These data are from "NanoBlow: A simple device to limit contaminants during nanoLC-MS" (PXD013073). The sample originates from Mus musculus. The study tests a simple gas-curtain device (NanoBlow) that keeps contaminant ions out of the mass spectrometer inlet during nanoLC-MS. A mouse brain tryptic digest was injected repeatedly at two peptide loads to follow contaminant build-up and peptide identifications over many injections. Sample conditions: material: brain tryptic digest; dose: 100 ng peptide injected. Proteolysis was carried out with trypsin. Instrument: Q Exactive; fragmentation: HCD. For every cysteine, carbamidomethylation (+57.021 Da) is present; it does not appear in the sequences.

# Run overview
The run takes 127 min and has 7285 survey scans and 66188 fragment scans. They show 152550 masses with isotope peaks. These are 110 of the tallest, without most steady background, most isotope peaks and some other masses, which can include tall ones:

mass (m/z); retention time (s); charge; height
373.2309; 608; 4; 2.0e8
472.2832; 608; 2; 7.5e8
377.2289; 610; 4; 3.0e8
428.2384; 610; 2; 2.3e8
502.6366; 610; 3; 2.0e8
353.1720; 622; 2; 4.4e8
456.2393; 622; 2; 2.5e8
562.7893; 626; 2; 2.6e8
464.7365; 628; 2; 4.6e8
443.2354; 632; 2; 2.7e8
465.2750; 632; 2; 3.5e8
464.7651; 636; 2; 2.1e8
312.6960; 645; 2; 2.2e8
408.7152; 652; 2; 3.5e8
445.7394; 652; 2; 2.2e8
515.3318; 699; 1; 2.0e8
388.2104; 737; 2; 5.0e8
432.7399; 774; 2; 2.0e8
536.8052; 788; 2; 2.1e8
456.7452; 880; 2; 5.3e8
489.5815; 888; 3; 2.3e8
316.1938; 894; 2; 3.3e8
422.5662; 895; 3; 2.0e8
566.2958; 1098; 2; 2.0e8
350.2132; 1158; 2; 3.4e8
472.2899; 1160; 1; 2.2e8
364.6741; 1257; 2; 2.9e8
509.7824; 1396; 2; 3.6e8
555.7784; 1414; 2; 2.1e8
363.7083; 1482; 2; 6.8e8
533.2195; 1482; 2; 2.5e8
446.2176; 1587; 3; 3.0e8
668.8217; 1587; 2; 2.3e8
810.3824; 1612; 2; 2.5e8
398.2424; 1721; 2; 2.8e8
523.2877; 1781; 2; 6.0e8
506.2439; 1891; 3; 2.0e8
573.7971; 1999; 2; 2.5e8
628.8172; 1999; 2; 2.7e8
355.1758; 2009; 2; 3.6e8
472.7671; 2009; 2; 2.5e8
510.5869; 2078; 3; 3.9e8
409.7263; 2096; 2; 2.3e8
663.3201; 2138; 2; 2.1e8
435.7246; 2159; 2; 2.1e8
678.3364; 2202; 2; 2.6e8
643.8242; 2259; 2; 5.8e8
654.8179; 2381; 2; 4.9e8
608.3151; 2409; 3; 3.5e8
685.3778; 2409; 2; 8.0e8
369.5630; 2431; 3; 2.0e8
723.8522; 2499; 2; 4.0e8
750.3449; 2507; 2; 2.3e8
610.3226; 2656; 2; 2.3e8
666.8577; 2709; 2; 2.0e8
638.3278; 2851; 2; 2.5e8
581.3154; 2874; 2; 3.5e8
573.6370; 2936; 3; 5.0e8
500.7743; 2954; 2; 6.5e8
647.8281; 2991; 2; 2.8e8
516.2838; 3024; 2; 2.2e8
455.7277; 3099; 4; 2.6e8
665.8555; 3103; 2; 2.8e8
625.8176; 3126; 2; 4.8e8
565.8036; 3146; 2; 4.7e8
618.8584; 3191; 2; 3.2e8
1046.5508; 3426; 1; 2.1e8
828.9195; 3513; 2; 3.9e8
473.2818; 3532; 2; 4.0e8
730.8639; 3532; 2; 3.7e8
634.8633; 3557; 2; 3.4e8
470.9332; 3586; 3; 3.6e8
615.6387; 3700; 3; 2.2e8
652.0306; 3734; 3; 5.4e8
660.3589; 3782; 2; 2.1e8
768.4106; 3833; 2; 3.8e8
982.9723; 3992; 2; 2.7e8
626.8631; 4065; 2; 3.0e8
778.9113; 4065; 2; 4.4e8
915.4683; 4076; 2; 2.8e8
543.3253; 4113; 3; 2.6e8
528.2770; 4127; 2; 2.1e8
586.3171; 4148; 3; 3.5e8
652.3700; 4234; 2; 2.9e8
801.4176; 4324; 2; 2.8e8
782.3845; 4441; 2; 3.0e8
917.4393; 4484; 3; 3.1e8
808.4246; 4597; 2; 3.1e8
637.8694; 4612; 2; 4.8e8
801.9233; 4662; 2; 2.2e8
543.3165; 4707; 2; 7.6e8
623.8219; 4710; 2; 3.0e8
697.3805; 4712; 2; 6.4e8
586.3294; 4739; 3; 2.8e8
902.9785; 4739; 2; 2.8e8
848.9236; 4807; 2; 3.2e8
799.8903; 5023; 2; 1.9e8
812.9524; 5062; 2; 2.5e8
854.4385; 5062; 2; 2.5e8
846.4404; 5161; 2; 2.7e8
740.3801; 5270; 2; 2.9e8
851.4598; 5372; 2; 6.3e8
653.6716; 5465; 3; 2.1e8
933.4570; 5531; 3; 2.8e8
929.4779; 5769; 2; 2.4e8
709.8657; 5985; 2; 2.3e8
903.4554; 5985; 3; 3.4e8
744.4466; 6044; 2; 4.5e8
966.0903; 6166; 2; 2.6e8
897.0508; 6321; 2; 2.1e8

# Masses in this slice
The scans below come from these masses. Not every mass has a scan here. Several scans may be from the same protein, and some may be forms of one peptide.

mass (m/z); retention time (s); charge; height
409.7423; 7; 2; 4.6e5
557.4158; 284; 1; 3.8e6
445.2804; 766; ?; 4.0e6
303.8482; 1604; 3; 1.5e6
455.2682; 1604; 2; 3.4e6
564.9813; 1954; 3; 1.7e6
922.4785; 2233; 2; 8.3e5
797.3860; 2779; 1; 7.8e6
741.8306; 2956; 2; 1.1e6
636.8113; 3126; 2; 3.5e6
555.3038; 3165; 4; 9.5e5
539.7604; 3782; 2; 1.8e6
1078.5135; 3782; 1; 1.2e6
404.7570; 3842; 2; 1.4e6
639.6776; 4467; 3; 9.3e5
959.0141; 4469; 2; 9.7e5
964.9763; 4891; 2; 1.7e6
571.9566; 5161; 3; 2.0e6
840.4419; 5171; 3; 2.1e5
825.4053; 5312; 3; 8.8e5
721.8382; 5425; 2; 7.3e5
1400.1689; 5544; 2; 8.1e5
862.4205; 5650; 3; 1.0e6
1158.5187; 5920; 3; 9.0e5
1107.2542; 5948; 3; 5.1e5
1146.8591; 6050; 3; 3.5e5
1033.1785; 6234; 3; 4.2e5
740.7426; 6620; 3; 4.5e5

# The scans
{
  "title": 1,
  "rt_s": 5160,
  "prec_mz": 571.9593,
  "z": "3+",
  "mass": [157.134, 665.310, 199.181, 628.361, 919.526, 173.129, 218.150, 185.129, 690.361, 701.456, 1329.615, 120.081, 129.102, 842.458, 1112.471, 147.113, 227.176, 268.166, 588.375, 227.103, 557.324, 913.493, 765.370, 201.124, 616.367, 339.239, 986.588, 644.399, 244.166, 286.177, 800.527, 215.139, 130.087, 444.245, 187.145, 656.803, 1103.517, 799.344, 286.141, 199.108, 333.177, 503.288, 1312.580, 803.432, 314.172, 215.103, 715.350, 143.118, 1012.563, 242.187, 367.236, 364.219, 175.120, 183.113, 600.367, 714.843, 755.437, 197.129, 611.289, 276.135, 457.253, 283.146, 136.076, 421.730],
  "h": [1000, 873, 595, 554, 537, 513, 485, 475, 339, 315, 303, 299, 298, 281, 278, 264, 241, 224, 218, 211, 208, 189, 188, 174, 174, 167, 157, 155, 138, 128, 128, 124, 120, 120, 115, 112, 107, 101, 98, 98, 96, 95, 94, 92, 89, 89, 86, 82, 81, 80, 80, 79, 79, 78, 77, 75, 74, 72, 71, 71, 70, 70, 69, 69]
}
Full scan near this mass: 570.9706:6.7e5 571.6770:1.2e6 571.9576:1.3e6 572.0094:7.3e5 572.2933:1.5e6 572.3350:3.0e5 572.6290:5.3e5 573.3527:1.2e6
Sequence: ALTVPELTQQMFDAK with a sodium ion in place of a proton (+21.982 Da) (unlocalised)
ID confidence: 90%
From: Tubulin beta-4B chain (Tubb4b, P68372) (or a close relative)
Annotation:
immonium F 120.08
y1-H2O 129.10
y1-NH3 130.09
y1 147.11
a2 157.13
b2 185.13
y2-NH3 201.12
y2 218.15
b3-H2O 268.17
b3 286.18
y3 333.18
b4-H2O 367.24
y5 611.29
y11-NH3^2 656.80
y11^2 665.31
y12^2 714.84
y12^2 M+1 715.35
y13^2 765.37
y11-NH3 1312.58
y11 1329.62

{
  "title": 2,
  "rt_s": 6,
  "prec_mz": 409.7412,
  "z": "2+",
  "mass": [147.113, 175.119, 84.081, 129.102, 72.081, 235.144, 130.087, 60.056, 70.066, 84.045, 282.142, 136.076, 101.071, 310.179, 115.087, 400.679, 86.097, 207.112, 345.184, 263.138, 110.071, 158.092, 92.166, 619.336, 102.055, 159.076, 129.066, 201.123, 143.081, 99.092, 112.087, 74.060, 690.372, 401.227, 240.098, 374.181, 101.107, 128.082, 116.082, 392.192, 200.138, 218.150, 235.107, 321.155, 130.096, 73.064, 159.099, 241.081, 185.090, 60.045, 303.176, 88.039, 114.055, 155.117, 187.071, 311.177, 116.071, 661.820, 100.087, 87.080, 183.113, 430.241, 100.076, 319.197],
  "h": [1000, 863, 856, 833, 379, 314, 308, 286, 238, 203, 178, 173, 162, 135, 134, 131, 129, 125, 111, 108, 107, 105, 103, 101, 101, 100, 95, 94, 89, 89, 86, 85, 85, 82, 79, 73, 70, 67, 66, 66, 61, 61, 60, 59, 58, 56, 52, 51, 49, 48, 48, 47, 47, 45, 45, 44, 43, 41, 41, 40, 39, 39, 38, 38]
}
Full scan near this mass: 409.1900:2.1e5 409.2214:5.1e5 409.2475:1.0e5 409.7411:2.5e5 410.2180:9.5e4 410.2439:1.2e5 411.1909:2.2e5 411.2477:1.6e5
Sequence: KAKDQTK
ID confidence: 40%
Alternatives: KAAGTATAK (25%)
Annotation under the best match:
immonium T 74.06
immonium Q-NH3 84.05
immonium K-NH3 84.08
immonium D 88.04
immonium Q 101.07
a1 101.11
y1-H2O 129.10
y1-NH3 130.09
y1 147.11
b2-NH3 183.11
b2 200.14
y5^2 310.18
precursor-NH3^2 401.23
y5 619.34
y6 690.37

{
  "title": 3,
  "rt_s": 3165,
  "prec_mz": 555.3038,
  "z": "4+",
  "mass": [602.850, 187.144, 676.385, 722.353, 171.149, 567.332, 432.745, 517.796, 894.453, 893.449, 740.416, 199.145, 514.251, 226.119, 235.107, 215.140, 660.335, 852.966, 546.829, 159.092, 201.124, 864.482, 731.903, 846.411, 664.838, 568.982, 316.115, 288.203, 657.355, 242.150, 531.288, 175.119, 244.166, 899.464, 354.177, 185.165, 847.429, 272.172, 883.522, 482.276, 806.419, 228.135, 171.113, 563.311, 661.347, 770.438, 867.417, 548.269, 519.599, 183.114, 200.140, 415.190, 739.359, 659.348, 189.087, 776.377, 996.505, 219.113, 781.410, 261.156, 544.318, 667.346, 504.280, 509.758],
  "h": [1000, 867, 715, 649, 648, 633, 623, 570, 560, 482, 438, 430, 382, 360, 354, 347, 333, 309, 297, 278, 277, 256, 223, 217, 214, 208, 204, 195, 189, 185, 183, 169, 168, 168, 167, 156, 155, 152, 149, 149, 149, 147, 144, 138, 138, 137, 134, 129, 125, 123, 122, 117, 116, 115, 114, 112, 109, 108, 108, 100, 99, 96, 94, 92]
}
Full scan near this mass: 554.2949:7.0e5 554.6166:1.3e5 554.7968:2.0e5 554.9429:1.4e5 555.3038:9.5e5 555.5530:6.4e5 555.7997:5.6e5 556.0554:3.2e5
Sequence: VVAEDPQQFAVAVPHTTRPR
ID confidence: 99%
From: MAGUK p55 subfamily member 3 (Mpp3, O88910)
Annotation:
int VA 171.11
a2 171.15
y1 175.12
b2 199.15
int FA 219.11
int PQ 226.12
int AVA 242.15
y2 272.17
int AED 316.12
int PQQ 354.18
y7^2 432.75
y8^2 482.28
b5 514.25
y9^2 517.80
y10^2 567.33
y15^3 568.98
y11^2 602.85
y12^2 676.39
y13-NH3^2 731.90
b7 739.36
y13^2 740.42
y15^2 852.97
y7 864.48
b8 867.42

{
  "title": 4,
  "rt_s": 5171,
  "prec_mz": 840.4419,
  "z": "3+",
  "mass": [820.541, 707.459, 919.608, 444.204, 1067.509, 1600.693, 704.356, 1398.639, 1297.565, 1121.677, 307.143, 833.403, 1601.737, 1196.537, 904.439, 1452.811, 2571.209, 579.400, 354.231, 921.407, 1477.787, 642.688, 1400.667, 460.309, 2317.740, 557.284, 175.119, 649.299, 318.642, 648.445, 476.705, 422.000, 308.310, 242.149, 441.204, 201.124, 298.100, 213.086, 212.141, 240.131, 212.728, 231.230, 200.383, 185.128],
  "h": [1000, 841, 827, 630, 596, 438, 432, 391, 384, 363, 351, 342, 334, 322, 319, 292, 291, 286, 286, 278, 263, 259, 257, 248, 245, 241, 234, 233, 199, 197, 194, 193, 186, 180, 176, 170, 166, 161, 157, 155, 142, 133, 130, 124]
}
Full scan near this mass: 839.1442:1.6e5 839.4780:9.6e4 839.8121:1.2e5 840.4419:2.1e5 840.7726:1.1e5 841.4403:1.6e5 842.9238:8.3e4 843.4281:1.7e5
Sequence: RPLVLQLVN(deam)STTEYAEFLHCK
ID confidence: 85%
From: Dynamin-1 (Dnm1, P39053)
Annotation:
b3-H2O^2 175.12
int LQ 242.15
y2 307.14
b6^2 354.23
y3 444.20
b8^2 460.31
y4 557.28
b5 579.40
y10^2 649.30
y5 704.36
b6 707.46
b7 820.54
y6 833.40
y7 904.44
b8 919.61
y8 1067.51
b10 1121.68
y9 1196.54
y10 1297.57
y11 1398.64
b13 1452.81
y13 1600.69

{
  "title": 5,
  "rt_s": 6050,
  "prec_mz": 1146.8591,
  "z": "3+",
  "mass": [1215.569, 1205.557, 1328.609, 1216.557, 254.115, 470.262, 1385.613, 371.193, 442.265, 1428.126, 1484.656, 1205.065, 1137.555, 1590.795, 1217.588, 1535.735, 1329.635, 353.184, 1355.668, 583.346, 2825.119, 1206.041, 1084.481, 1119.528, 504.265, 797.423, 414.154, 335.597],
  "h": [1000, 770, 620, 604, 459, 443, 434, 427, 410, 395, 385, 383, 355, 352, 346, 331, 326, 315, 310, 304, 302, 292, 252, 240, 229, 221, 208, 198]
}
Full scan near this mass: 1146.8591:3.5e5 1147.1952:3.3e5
Sequence: SPSVVISDDEPGYDLDLFCIPNHYAEDLEK with an M+1 precursor
ID confidence: 55%
From: Hypoxanthine-guanine phosphoribosyltransferase (Hprt1, P00493), if the peptide is right
Annotation:
b3-H2O 254.12
b4-H2O 353.18
b4 371.19
a5 442.27
b5 470.26
y4 504.27
b6 583.35
y20^2 1205.07
y20^2 M+1 1205.56
y10 1215.57
b13-H2O 1328.61
y24^2 1428.13
y25^2 1484.66

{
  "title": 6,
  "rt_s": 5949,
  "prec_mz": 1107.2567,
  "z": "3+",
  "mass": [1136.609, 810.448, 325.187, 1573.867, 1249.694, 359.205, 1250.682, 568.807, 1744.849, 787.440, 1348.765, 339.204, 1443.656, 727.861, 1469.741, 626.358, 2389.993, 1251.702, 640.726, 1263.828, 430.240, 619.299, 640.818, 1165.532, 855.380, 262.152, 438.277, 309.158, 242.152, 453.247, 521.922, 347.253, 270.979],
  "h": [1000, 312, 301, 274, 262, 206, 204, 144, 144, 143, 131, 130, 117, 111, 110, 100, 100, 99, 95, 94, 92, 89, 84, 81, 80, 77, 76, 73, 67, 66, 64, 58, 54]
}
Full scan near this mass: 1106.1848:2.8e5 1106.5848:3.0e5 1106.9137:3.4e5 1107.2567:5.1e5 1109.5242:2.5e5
Sequence: no peptide assigned

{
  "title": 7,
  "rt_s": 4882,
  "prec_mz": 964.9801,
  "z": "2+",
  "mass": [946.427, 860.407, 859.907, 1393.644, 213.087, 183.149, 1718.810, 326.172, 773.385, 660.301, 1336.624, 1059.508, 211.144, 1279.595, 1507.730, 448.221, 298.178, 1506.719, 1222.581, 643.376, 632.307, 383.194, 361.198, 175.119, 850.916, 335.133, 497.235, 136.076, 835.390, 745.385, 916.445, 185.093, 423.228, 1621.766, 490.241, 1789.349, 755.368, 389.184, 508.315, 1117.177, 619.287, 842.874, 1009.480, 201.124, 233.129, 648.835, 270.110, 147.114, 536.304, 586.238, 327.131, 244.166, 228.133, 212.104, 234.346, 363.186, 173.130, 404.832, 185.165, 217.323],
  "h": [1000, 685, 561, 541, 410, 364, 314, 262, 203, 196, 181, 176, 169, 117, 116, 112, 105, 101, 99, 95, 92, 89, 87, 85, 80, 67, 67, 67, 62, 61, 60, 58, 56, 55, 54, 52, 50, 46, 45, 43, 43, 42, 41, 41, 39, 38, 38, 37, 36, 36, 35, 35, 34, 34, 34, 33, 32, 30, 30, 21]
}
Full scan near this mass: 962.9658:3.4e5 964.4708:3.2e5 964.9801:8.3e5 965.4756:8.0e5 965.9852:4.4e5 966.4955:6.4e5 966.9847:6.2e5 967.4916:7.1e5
Sequence: PIPDIGGGYIPTEEEWR
ID confidence: 99%
From: OCIA domain-containing protein 1 (Ociad1, Q9CRD0)
Annotation:
immonium Y 136.08
y1 175.12
a2 183.15
int PD-CO 185.09
b2 211.14
int PD 213.09
int IGG 228.13
int IPD 326.17
int GGGY 335.13
y2 361.20
int PDIG 383.19
b4 423.23
y3 490.24
int PDIGGG 497.24
a5 508.32
b5 536.30
int PTEEE 586.24
y4 619.29
y11-NH3^2 660.30
y15-H2O^2 850.92
y15^2 859.91
y15^2 M+1 860.41
y16^2 916.45
y7 946.43
y8 1059.51
y9 1222.58
y10 1279.60
y11 1336.62
y12 1393.64
y13 1506.72
y13 M+1 1507.73
y14 1621.77
y15 1718.81

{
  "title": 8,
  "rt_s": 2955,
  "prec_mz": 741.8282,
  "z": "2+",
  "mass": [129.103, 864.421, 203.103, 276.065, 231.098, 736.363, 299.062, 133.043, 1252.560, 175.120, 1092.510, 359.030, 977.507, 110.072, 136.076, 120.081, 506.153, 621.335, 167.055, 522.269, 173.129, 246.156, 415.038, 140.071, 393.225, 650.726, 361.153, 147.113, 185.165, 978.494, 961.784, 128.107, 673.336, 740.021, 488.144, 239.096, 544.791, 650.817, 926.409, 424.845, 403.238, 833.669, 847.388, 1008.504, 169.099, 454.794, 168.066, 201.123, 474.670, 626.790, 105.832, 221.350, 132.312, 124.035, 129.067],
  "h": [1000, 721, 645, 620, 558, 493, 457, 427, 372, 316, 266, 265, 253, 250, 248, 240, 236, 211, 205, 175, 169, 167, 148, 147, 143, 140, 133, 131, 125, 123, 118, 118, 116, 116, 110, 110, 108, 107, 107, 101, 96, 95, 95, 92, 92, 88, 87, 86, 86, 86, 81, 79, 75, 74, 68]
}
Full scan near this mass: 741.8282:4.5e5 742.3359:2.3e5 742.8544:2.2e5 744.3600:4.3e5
Sequence: TECDIQDVEFAR
ID confidence: 99%
From: Coronin-7 (Coro7, Q9D2V7)
Annotation:
immonium F 120.08
immonium C(cam) 133.04
y1 175.12
a2 203.10
b2 231.10
y2 246.16
int CD 276.07
y3 393.23
b4-H2O 488.14
b4 506.15
y4 522.27
y5 621.34
y10^2 626.79
y6 736.36
y7-NH3 847.39
y7 864.42
y8 977.51
y10 1252.56

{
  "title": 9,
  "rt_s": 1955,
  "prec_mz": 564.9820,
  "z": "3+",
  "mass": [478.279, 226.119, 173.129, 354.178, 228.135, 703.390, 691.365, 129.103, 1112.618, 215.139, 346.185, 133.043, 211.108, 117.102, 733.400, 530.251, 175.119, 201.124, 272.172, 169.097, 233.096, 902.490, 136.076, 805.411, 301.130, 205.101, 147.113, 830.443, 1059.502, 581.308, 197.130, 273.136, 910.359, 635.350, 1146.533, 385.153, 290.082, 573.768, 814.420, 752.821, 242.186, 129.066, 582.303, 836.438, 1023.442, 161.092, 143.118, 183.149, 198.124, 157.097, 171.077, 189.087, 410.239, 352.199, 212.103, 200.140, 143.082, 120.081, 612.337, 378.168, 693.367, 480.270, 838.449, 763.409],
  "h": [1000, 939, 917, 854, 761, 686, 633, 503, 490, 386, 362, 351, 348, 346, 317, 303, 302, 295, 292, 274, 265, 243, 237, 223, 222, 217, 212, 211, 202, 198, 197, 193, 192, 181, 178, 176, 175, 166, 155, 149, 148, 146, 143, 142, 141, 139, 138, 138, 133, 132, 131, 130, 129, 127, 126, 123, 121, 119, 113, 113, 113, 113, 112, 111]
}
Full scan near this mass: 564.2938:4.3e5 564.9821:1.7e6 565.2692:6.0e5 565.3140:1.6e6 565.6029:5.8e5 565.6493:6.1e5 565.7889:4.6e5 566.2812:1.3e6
Sequence: VQPQQPLAQPQPPHK
ID confidence: 90%
From: Rap guanine nucleotide exchange factor 2 (Rapgef2, Q8CHG7)
Annotation:
y1-H2O 129.10
y1 147.11
a2 200.14
b2-NH3 211.11
b2 228.14
y6^2 352.20
int QPQ 354.18
int QPLA 410.24
y4 478.28
b5 581.31
y11-NH3^2 612.34
int PQQPLA 635.35
y6 703.39
y13^2 733.40
y7-NH3 814.42
y8 902.49
y10 1112.62

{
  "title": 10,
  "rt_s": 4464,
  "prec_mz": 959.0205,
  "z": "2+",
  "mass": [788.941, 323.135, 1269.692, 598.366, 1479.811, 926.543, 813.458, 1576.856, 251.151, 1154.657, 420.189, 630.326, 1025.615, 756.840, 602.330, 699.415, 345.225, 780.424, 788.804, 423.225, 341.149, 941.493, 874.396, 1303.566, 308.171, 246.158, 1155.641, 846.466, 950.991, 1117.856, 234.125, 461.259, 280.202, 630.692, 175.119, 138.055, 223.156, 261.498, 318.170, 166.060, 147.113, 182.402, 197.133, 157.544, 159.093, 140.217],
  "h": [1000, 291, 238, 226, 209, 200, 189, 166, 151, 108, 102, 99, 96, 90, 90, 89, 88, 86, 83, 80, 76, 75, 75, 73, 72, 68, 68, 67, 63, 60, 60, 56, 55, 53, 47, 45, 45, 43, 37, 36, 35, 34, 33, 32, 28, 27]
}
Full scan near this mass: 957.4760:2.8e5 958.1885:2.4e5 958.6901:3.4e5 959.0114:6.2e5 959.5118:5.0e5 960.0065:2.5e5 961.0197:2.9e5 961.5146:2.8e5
Sequence: EPNPPIDEVINTPGVVAR
ID confidence: 99%
From: Importin subunit alpha-5 (Kpna1, Q60960)
Annotation:
y1 175.12
y2 246.16
b3-H2O 323.14
b3 341.15
y3 345.23
b4-H2O 420.19
int PPID 423.23
y6 598.37
b6-H2O 630.33
y7 699.42
y15-NH3^2 780.42
y15^2 788.94
y8 813.46
b8-H2O 874.40
y9 926.54
y10 1025.62
y11 1154.66
y12 1269.69
y14 1479.81
y15 1576.86

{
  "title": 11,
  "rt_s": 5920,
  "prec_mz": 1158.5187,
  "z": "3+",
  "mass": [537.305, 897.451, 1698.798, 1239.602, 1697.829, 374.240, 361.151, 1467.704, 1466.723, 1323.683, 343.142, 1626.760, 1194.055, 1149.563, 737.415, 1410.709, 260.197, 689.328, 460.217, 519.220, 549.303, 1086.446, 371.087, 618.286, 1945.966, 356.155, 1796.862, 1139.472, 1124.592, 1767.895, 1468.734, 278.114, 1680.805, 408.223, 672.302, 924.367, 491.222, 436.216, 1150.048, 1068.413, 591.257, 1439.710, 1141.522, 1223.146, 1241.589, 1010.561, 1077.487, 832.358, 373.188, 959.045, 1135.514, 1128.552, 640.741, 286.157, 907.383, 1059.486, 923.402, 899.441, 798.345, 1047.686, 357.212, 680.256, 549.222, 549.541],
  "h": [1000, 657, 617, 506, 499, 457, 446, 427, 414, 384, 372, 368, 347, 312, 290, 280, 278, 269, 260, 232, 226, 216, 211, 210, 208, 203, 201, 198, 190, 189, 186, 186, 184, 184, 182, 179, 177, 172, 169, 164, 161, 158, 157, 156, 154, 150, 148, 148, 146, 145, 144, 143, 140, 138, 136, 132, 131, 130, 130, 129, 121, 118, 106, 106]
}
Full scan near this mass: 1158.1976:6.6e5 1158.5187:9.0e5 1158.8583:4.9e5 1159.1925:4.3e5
Sequence: SSWVMTCAYAPSGNFVACGGLDNMCSIYNLK
ID confidence: 90%
From: Guanine nucleotide-binding protein G(I)/G(S)/G(T) subunit beta-3 (Gnb3, Q61011)
Annotation:
y2 260.20
b3-H2O 343.14
int PSGN 356.16
y3-NH3 357.21
b3 361.15
int SWV 373.19
y3 374.24
b4 460.22
y4 537.31
b5 591.26
y6 737.42
y7 897.45
b9-H2O 1068.41
b9 1086.45
b10-H2O 1139.47

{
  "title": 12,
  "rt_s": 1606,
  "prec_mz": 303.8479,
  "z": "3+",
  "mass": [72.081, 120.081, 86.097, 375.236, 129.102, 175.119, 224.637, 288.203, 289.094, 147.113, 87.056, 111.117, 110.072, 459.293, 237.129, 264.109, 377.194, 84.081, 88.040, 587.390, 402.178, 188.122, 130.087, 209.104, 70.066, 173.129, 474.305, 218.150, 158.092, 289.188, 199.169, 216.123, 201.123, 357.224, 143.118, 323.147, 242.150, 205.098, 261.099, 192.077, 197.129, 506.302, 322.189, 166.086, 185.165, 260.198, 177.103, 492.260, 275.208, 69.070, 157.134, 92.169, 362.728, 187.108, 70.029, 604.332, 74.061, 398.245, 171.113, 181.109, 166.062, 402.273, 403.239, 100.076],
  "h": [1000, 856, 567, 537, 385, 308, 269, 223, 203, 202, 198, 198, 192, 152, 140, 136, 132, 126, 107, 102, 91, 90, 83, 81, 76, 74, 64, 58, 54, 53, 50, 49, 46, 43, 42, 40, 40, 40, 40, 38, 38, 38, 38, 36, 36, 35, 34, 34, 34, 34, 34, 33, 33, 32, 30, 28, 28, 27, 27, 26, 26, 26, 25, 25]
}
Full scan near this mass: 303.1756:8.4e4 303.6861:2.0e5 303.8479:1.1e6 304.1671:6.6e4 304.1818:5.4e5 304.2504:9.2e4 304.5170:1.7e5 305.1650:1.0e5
Sequence: NAHLVSLR
ID confidence: 99%
From: 2-oxoglutarate dehydrogenase-like, mitochondrial (Ogdhl, B2RXT3)
Annotation:
immonium V 72.08
immonium L/I 86.10
a1 87.06
immonium H 110.07
a2 158.09
int SL-CO 173.13
y1 175.12
int AH-CO 181.11
int VS 187.11
y3^2 188.12
int SL 201.12
int AH 209.10
y2 288.20
int AHL 322.19
b3 323.15
y3-H2O 357.22
y6^2 362.73
y3 375.24
y7^2 398.25
y4 474.31
y5 587.39

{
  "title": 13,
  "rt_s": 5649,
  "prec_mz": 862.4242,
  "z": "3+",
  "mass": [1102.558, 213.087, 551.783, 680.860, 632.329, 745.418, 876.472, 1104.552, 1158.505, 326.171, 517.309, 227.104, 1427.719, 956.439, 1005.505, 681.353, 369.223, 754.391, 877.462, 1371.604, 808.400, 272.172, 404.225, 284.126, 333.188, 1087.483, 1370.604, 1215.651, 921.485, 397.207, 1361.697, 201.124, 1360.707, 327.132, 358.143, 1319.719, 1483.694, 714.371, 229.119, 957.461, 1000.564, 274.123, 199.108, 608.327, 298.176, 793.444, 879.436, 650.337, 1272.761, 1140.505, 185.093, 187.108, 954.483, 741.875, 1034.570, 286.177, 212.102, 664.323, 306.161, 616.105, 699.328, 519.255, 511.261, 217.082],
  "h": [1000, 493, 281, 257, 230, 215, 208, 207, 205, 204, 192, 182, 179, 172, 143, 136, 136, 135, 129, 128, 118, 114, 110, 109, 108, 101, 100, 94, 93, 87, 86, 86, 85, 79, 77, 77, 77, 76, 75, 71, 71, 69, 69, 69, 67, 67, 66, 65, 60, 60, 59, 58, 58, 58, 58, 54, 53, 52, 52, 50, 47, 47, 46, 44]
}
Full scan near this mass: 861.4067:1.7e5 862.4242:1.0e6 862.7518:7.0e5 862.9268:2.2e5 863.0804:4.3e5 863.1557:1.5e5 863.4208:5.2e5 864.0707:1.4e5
Sequence: EYYKNGTVMAPDLPEMLDLAGTR with an M+1 precursor
ID confidence: 90%
From: Microtubule-associated protein 2 (Map2, P20357)
Annotation:
b4-NH3^2 284.13
int PDL 326.17
y3 333.19
int PEM 358.14
int APDL 397.21
y4 404.23
y5 517.31
y10^2 551.78
y11^2 608.33
y6 632.33
y13^2 714.37
y7 745.42
y8 876.47
y9 1005.51
y10 1102.56
b10-NH3 1140.51
y11 1215.65
y13 1427.72

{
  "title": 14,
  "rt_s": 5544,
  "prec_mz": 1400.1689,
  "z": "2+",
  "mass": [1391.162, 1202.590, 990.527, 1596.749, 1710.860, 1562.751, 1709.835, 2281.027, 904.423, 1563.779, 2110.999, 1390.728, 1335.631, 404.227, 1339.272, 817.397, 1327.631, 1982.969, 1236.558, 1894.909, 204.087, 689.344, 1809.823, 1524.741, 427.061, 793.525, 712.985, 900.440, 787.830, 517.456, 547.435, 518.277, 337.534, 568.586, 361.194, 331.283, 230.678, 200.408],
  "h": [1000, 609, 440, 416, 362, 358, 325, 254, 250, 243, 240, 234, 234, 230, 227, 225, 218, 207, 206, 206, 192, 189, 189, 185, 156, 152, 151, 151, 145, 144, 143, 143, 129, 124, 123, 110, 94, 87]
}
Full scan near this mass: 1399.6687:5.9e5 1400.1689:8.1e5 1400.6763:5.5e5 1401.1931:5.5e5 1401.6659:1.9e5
Sequence: SGPFGQIFRPDNFVFGQSGAGNNWAK with an M+1 precursor
ID confidence: 55%
Alternatives: SGPFGQIFRPDN(deam)FVFGQSGAGNNWAK (25%)
From: Tubulin beta-4B chain (Tubb4b, P68372) (or a close relative)
Annotation under the best match:
y3 404.23
y4 518.28
y6 689.34
y8 817.40
y9 904.42
b9 990.53
b11 1202.59
y12 1236.56
y24^2 1327.63
y13 1335.63
precursor-NH3^2 1391.16
b14 1562.75
y15 1596.75
b15 1709.84
b17 1894.91

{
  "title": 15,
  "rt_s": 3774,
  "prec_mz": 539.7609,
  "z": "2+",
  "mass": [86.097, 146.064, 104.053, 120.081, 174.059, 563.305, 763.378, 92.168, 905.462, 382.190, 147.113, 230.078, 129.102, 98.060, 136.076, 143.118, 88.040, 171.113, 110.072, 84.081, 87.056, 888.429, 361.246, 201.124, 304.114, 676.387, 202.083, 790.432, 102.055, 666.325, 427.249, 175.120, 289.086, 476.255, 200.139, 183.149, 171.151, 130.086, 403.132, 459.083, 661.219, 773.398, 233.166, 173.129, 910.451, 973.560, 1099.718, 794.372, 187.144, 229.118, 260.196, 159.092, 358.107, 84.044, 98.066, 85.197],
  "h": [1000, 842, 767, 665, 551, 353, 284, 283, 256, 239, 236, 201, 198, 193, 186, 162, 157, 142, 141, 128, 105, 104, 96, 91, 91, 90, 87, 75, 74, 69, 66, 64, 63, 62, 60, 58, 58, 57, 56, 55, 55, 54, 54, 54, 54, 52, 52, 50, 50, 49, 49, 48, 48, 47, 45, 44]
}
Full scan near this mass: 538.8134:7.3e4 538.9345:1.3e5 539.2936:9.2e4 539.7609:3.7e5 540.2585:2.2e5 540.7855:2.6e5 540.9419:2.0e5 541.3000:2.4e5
Sequence: (ac)-MDNLSDTLK
ID confidence: 99%
From: Rap1 GTPase-GDP dissociation stimulator 1 (Rap1gds1, E9Q912)
Annotation:
immonium K-NH3 84.08
immonium L/I 86.10
immonium N 87.06
immonium D 88.04
immonium M 104.05
y1-H2O 129.10
y1-NH3 130.09
a1 146.06
y1 147.11
int LS-CO 173.13
b1 174.06
int LS 201.12
int DN-CO 202.08
int DN 230.08
y2 260.20
b2 289.09
int SDT 304.11
y3 361.25
b3 403.13
y5 563.31
y6 676.39
y7-NH3 773.40
y7 790.43
y8-NH3 888.43
y8 905.46

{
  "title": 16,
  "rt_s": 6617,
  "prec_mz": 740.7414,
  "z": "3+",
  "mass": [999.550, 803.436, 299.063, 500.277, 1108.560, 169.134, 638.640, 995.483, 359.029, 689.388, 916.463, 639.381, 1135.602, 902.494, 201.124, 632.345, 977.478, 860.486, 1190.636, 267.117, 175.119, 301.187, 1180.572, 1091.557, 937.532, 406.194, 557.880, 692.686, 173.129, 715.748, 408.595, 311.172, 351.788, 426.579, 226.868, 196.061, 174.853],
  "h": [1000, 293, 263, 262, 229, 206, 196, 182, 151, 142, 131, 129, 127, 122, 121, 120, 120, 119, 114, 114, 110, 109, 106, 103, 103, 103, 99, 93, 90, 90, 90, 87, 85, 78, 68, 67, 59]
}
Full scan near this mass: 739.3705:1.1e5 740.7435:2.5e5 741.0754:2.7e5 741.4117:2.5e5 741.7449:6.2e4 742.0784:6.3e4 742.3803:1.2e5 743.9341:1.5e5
Sequence: AKFDGIFESLLPVNGLLSGDK
ID confidence: 90%
From: Epidermal growth factor receptor substrate 15-like 1 (Eps15l1, Q60902)
Annotation:
int SL-CO 173.13
int SL 201.12
int PVN 311.17
y4 406.19
y10^2 500.28
b6 632.35
y7 689.39
y8 803.44
y9 902.49
b9-H2O 977.48
b9 995.48
y10 999.55
b10-NH3 1091.56
b10 1108.56

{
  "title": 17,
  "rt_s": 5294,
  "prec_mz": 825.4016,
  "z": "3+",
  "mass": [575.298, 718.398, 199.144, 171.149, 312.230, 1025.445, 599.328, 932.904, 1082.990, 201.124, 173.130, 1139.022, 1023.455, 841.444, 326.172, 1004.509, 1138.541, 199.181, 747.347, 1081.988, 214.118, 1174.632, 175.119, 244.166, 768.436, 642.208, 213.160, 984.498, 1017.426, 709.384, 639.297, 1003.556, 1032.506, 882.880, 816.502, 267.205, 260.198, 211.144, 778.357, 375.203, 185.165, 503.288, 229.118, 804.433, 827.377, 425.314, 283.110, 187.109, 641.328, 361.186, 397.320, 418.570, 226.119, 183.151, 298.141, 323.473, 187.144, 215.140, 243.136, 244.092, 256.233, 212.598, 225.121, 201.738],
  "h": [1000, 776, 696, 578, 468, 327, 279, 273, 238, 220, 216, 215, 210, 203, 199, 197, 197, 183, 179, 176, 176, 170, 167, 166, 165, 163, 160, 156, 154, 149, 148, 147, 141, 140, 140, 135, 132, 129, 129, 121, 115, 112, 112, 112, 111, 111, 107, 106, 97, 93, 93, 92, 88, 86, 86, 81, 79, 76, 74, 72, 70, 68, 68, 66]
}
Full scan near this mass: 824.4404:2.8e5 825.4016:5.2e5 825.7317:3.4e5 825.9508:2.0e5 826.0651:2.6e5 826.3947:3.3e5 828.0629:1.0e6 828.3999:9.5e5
Sequence: VVLLWVNNHFNDFEGDPAMTR
ID confidence: 90%
From: Rap guanine nucleotide exchange factor 2 (Rapgef2, Q8CHG7)
Annotation:
a2 171.15
y1 175.12
b2 199.14
b3 312.23
a4 397.32
b4 425.31
y5 575.30
y7 747.35
y15^2 882.88
y9 1023.46
y17^2 1025.45
y18^2 1081.99
y19^2 1138.54

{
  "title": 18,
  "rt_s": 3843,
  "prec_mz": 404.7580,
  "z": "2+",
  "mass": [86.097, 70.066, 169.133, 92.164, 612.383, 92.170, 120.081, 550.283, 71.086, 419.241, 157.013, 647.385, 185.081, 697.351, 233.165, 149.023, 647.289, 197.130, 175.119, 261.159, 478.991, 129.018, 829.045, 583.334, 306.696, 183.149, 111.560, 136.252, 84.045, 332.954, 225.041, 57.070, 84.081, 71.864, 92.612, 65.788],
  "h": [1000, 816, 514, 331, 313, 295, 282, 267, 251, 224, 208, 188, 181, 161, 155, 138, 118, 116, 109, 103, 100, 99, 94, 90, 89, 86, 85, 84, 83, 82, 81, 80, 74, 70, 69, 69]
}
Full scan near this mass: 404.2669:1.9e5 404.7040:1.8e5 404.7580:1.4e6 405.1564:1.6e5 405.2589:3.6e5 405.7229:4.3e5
Sequence: VPVLQPR
ID confidence: 50%
From: Isoform 4 of Transcription factor E4F1 (E4f1, Q8CCE9-4) (or a close relative), if the peptide is right
Annotation:
immonium P 70.07
immonium Q-NH3 84.05
immonium L/I 86.10
a2 169.13
y1 175.12
b2 197.13
y5^2 306.70
y5 612.38

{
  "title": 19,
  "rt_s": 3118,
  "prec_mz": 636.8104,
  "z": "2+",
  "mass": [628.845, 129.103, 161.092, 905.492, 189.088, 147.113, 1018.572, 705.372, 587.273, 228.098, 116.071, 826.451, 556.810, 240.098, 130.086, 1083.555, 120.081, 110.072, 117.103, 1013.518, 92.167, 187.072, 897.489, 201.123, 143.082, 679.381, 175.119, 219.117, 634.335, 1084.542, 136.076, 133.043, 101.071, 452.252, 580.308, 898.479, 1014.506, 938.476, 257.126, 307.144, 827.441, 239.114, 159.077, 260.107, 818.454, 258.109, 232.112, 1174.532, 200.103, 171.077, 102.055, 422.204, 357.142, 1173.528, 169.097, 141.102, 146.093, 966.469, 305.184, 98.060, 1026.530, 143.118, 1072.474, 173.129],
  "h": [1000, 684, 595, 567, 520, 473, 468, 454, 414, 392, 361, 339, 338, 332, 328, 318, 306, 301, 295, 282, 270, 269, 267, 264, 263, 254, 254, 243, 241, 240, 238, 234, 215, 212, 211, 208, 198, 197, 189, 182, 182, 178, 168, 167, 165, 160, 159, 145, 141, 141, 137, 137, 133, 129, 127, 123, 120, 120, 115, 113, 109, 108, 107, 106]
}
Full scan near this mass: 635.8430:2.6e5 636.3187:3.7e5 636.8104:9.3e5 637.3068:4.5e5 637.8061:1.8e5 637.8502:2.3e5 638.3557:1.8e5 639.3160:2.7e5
Sequence: STGEAFVQFASK with an M+1 precursor
ID confidence: 90%
From: Heterogeneous nuclear ribonucleoprotein H3 (Hnrnph3, D3Z3N4)
Annotation:
immonium Q 101.07
immonium E 102.06
immonium F 120.08
y1-H2O 129.10
y1-NH3 130.09
y1 147.11
a2 161.09
b2-H2O 171.08
b2 189.09
b3-H2O 228.10
int GEA-H2O 240.10
int GEA 258.11
y3 305.18
b4-H2O 357.14
y4 452.25
y5 580.31
y6 679.38
y7 826.45
y8 897.49
y9 1026.53
y10 1083.56

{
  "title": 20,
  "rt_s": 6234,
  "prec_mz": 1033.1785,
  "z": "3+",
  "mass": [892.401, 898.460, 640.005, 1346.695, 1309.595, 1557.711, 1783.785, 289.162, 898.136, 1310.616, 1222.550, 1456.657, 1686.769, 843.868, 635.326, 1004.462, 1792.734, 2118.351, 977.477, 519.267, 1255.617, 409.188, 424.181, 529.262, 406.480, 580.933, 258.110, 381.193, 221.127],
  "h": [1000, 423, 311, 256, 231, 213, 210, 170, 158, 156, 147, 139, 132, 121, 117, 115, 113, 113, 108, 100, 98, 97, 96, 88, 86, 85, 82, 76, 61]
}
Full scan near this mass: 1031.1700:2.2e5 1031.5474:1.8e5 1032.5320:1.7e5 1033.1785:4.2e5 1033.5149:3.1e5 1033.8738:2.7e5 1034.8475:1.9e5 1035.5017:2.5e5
Sequence: LLTATDSIQLWAPPGGDILEEEEDVDNR with an M+1 precursor
ID confidence: 35%
From: DmX-like protein 2 (Dmxl2, Q8BPN8), if the peptide is right
Annotation:
y2 289.16
int PPGGD 424.18
y15^2 843.87
y16^2 892.40
y15 1686.77
y16 1783.79

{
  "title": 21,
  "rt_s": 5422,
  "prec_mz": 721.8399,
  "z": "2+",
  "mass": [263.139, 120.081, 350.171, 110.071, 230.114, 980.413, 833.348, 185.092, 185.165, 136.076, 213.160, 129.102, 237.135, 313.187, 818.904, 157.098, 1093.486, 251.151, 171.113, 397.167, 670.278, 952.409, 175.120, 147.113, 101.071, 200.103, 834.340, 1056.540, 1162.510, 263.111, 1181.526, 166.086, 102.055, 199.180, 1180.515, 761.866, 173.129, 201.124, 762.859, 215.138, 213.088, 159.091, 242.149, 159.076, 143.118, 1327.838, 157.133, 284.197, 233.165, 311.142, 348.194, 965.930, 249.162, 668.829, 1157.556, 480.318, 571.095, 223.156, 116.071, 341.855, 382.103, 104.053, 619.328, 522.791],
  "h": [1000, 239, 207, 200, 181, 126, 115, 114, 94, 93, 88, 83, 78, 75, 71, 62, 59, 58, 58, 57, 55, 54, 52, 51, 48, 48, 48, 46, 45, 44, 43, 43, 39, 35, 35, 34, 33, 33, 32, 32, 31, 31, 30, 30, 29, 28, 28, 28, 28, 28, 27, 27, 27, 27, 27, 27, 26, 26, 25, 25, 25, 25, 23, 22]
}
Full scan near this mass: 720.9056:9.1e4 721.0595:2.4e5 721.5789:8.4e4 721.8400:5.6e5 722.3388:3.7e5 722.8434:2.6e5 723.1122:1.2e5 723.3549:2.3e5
Sequence: VHCCLYFISPF
ID confidence: 99%
From: Septin-5 (Septin5, Q9Z2Q6) (or a close relative)
Annotation:
immonium H 110.07
immonium F 120.08
immonium Y 136.08
int SP-CO 157.10
y1 166.09
int IS-CO 173.13
int SP 185.09
int IS 201.12
b2 237.14
y2 263.14
int FIS 348.19
y3 350.17
b3 397.17
b5 670.28
b6 833.35
b7 980.41
b8 1093.49
b9-H2O 1162.51
b9 1180.52
b9 M+1 1181.53

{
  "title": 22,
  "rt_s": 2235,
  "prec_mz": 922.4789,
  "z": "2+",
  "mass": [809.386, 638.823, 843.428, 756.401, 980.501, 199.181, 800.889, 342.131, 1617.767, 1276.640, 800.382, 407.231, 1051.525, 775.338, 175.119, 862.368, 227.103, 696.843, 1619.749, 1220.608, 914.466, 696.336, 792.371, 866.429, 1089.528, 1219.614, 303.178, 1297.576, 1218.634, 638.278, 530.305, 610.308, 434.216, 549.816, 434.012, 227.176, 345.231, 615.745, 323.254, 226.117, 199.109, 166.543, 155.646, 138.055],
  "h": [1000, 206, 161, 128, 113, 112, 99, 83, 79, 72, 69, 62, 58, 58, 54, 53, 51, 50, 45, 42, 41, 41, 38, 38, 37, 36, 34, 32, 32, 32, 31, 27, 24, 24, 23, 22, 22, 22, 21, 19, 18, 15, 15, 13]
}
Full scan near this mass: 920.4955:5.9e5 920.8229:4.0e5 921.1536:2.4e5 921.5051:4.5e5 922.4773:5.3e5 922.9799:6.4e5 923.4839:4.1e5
Sequence: LIPEDGPAAHSPEQVQR
ID confidence: 99%
From: 2-oxoglutarate dehydrogenase-like, mitochondrial (Ogdhl, B2RXT3)
Annotation:
y1 175.12
int PE-CO 199.11
a2 199.18
int GPA 226.12
int PE 227.10
b2 227.18
y2 303.18
int PED 342.13
y4 530.31
y11^2 610.31
y12^2 638.82
y13^2 696.34
y13^2 M+1 696.84
y6 756.40
y15-H2O^2 800.38
y15-H2O^2 M+1 800.89
y15^2 809.39
y7 843.43
y8 980.50
y9 1051.53
y11 1219.61
y11 M+1 1220.61
y12 1276.64
y15 1617.77

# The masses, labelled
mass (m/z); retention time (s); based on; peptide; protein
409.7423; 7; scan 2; KAKDQTK (only a guess); -
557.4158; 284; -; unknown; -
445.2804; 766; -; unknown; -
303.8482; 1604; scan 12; NAHLVSLR; Ogdhl
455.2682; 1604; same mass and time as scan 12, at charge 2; NAHLVSLR; Ogdhl
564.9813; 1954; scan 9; VQPQQPLAQPQPPHK; Rapgef2
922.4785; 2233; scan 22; LIPEDGPAAHSPEQVQR; Ogdhl
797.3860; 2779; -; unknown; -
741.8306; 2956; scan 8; TECDIQDVEFAR; Coro7
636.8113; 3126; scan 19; STGEAFVQFASK with an M+1 precursor; Hnrnph3
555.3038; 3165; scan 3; VVAEDPQQFAVAVPHTTRPR; Mpp3
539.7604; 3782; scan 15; (ac)-MDNLSDTLK; Rap1gds1
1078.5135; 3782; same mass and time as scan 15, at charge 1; (ac)-MDNLSDTLK; Rap1gds1
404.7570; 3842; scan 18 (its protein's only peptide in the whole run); VPVLQPR (uncertain); E4f1 (or a close relative), if the peptide is right (rests on one peptide)
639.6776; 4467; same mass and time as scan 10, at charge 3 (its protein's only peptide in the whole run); EPNPPIDEVINTPGVVAR; Kpna1 (rests on one peptide)
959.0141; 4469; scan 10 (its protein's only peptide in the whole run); EPNPPIDEVINTPGVVAR; Kpna1 (rests on one peptide)
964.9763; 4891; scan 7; PIPDIGGGYIPTEEEWR; Ociad1
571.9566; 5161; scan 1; ALTVPELTQQMFDAK with a sodium ion in place of a proton (+21.982 Da); the site is not settled; Tubb4b (or a close relative)
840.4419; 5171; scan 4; RPLVLQLVN(deam)STTEYAEFLHCK; Dnm1
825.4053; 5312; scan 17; VVLLWVNNHFNDFEGDPAMTR; Rapgef2
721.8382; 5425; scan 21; VHCCLYFISPF; Septin5 (or a close relative)
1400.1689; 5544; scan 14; SGPFGQIFRPDNFVFGQSGAGNNWAK with an M+1 precursor (uncertain); Tubb4b (or a close relative)
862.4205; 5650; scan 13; EYYKNGTVMAPDLPEMLDLAGTR with an M+1 precursor; Map2
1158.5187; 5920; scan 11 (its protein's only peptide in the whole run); SSWVMTCAYAPSGNFVACGGLDNMCSIYNLK; Gnb3 (rests on one peptide)
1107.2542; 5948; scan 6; unknown; -
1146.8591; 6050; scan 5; SPSVVISDDEPGYDLDLFCIPNHYAEDLEK with an M+1 precursor (uncertain); Hprt1, if the peptide is right
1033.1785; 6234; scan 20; LLTATDSIQLWAPPGGDILEEEEDVDNR with an M+1 precursor (only a guess); Dmxl2, if the peptide is right
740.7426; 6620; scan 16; AKFDGIFESLLPVNGLLSGDK; Eps15l1

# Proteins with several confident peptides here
- Scans 1 and 14: 2 peptides of Tubulin beta-4B chain (Tubb4b, P68372). These scans cover residues 78-103 and 283-297 of its 445 residues. Each could also come from a close relative.
- Scans 9 and 17: 2 peptides of Rap guanine nucleotide exchange factor 2 (Rapgef2, Q8CHG7). These scans cover residues 332-352 and 1034-1048 of its 1496 residues.
- Scans 12 and 22: 2 peptides of 2-oxoglutarate dehydrogenase-like, mitochondrial (Ogdhl, B2RXT3). These scans cover residues 870-886 and 986-993 of its 1010 residues.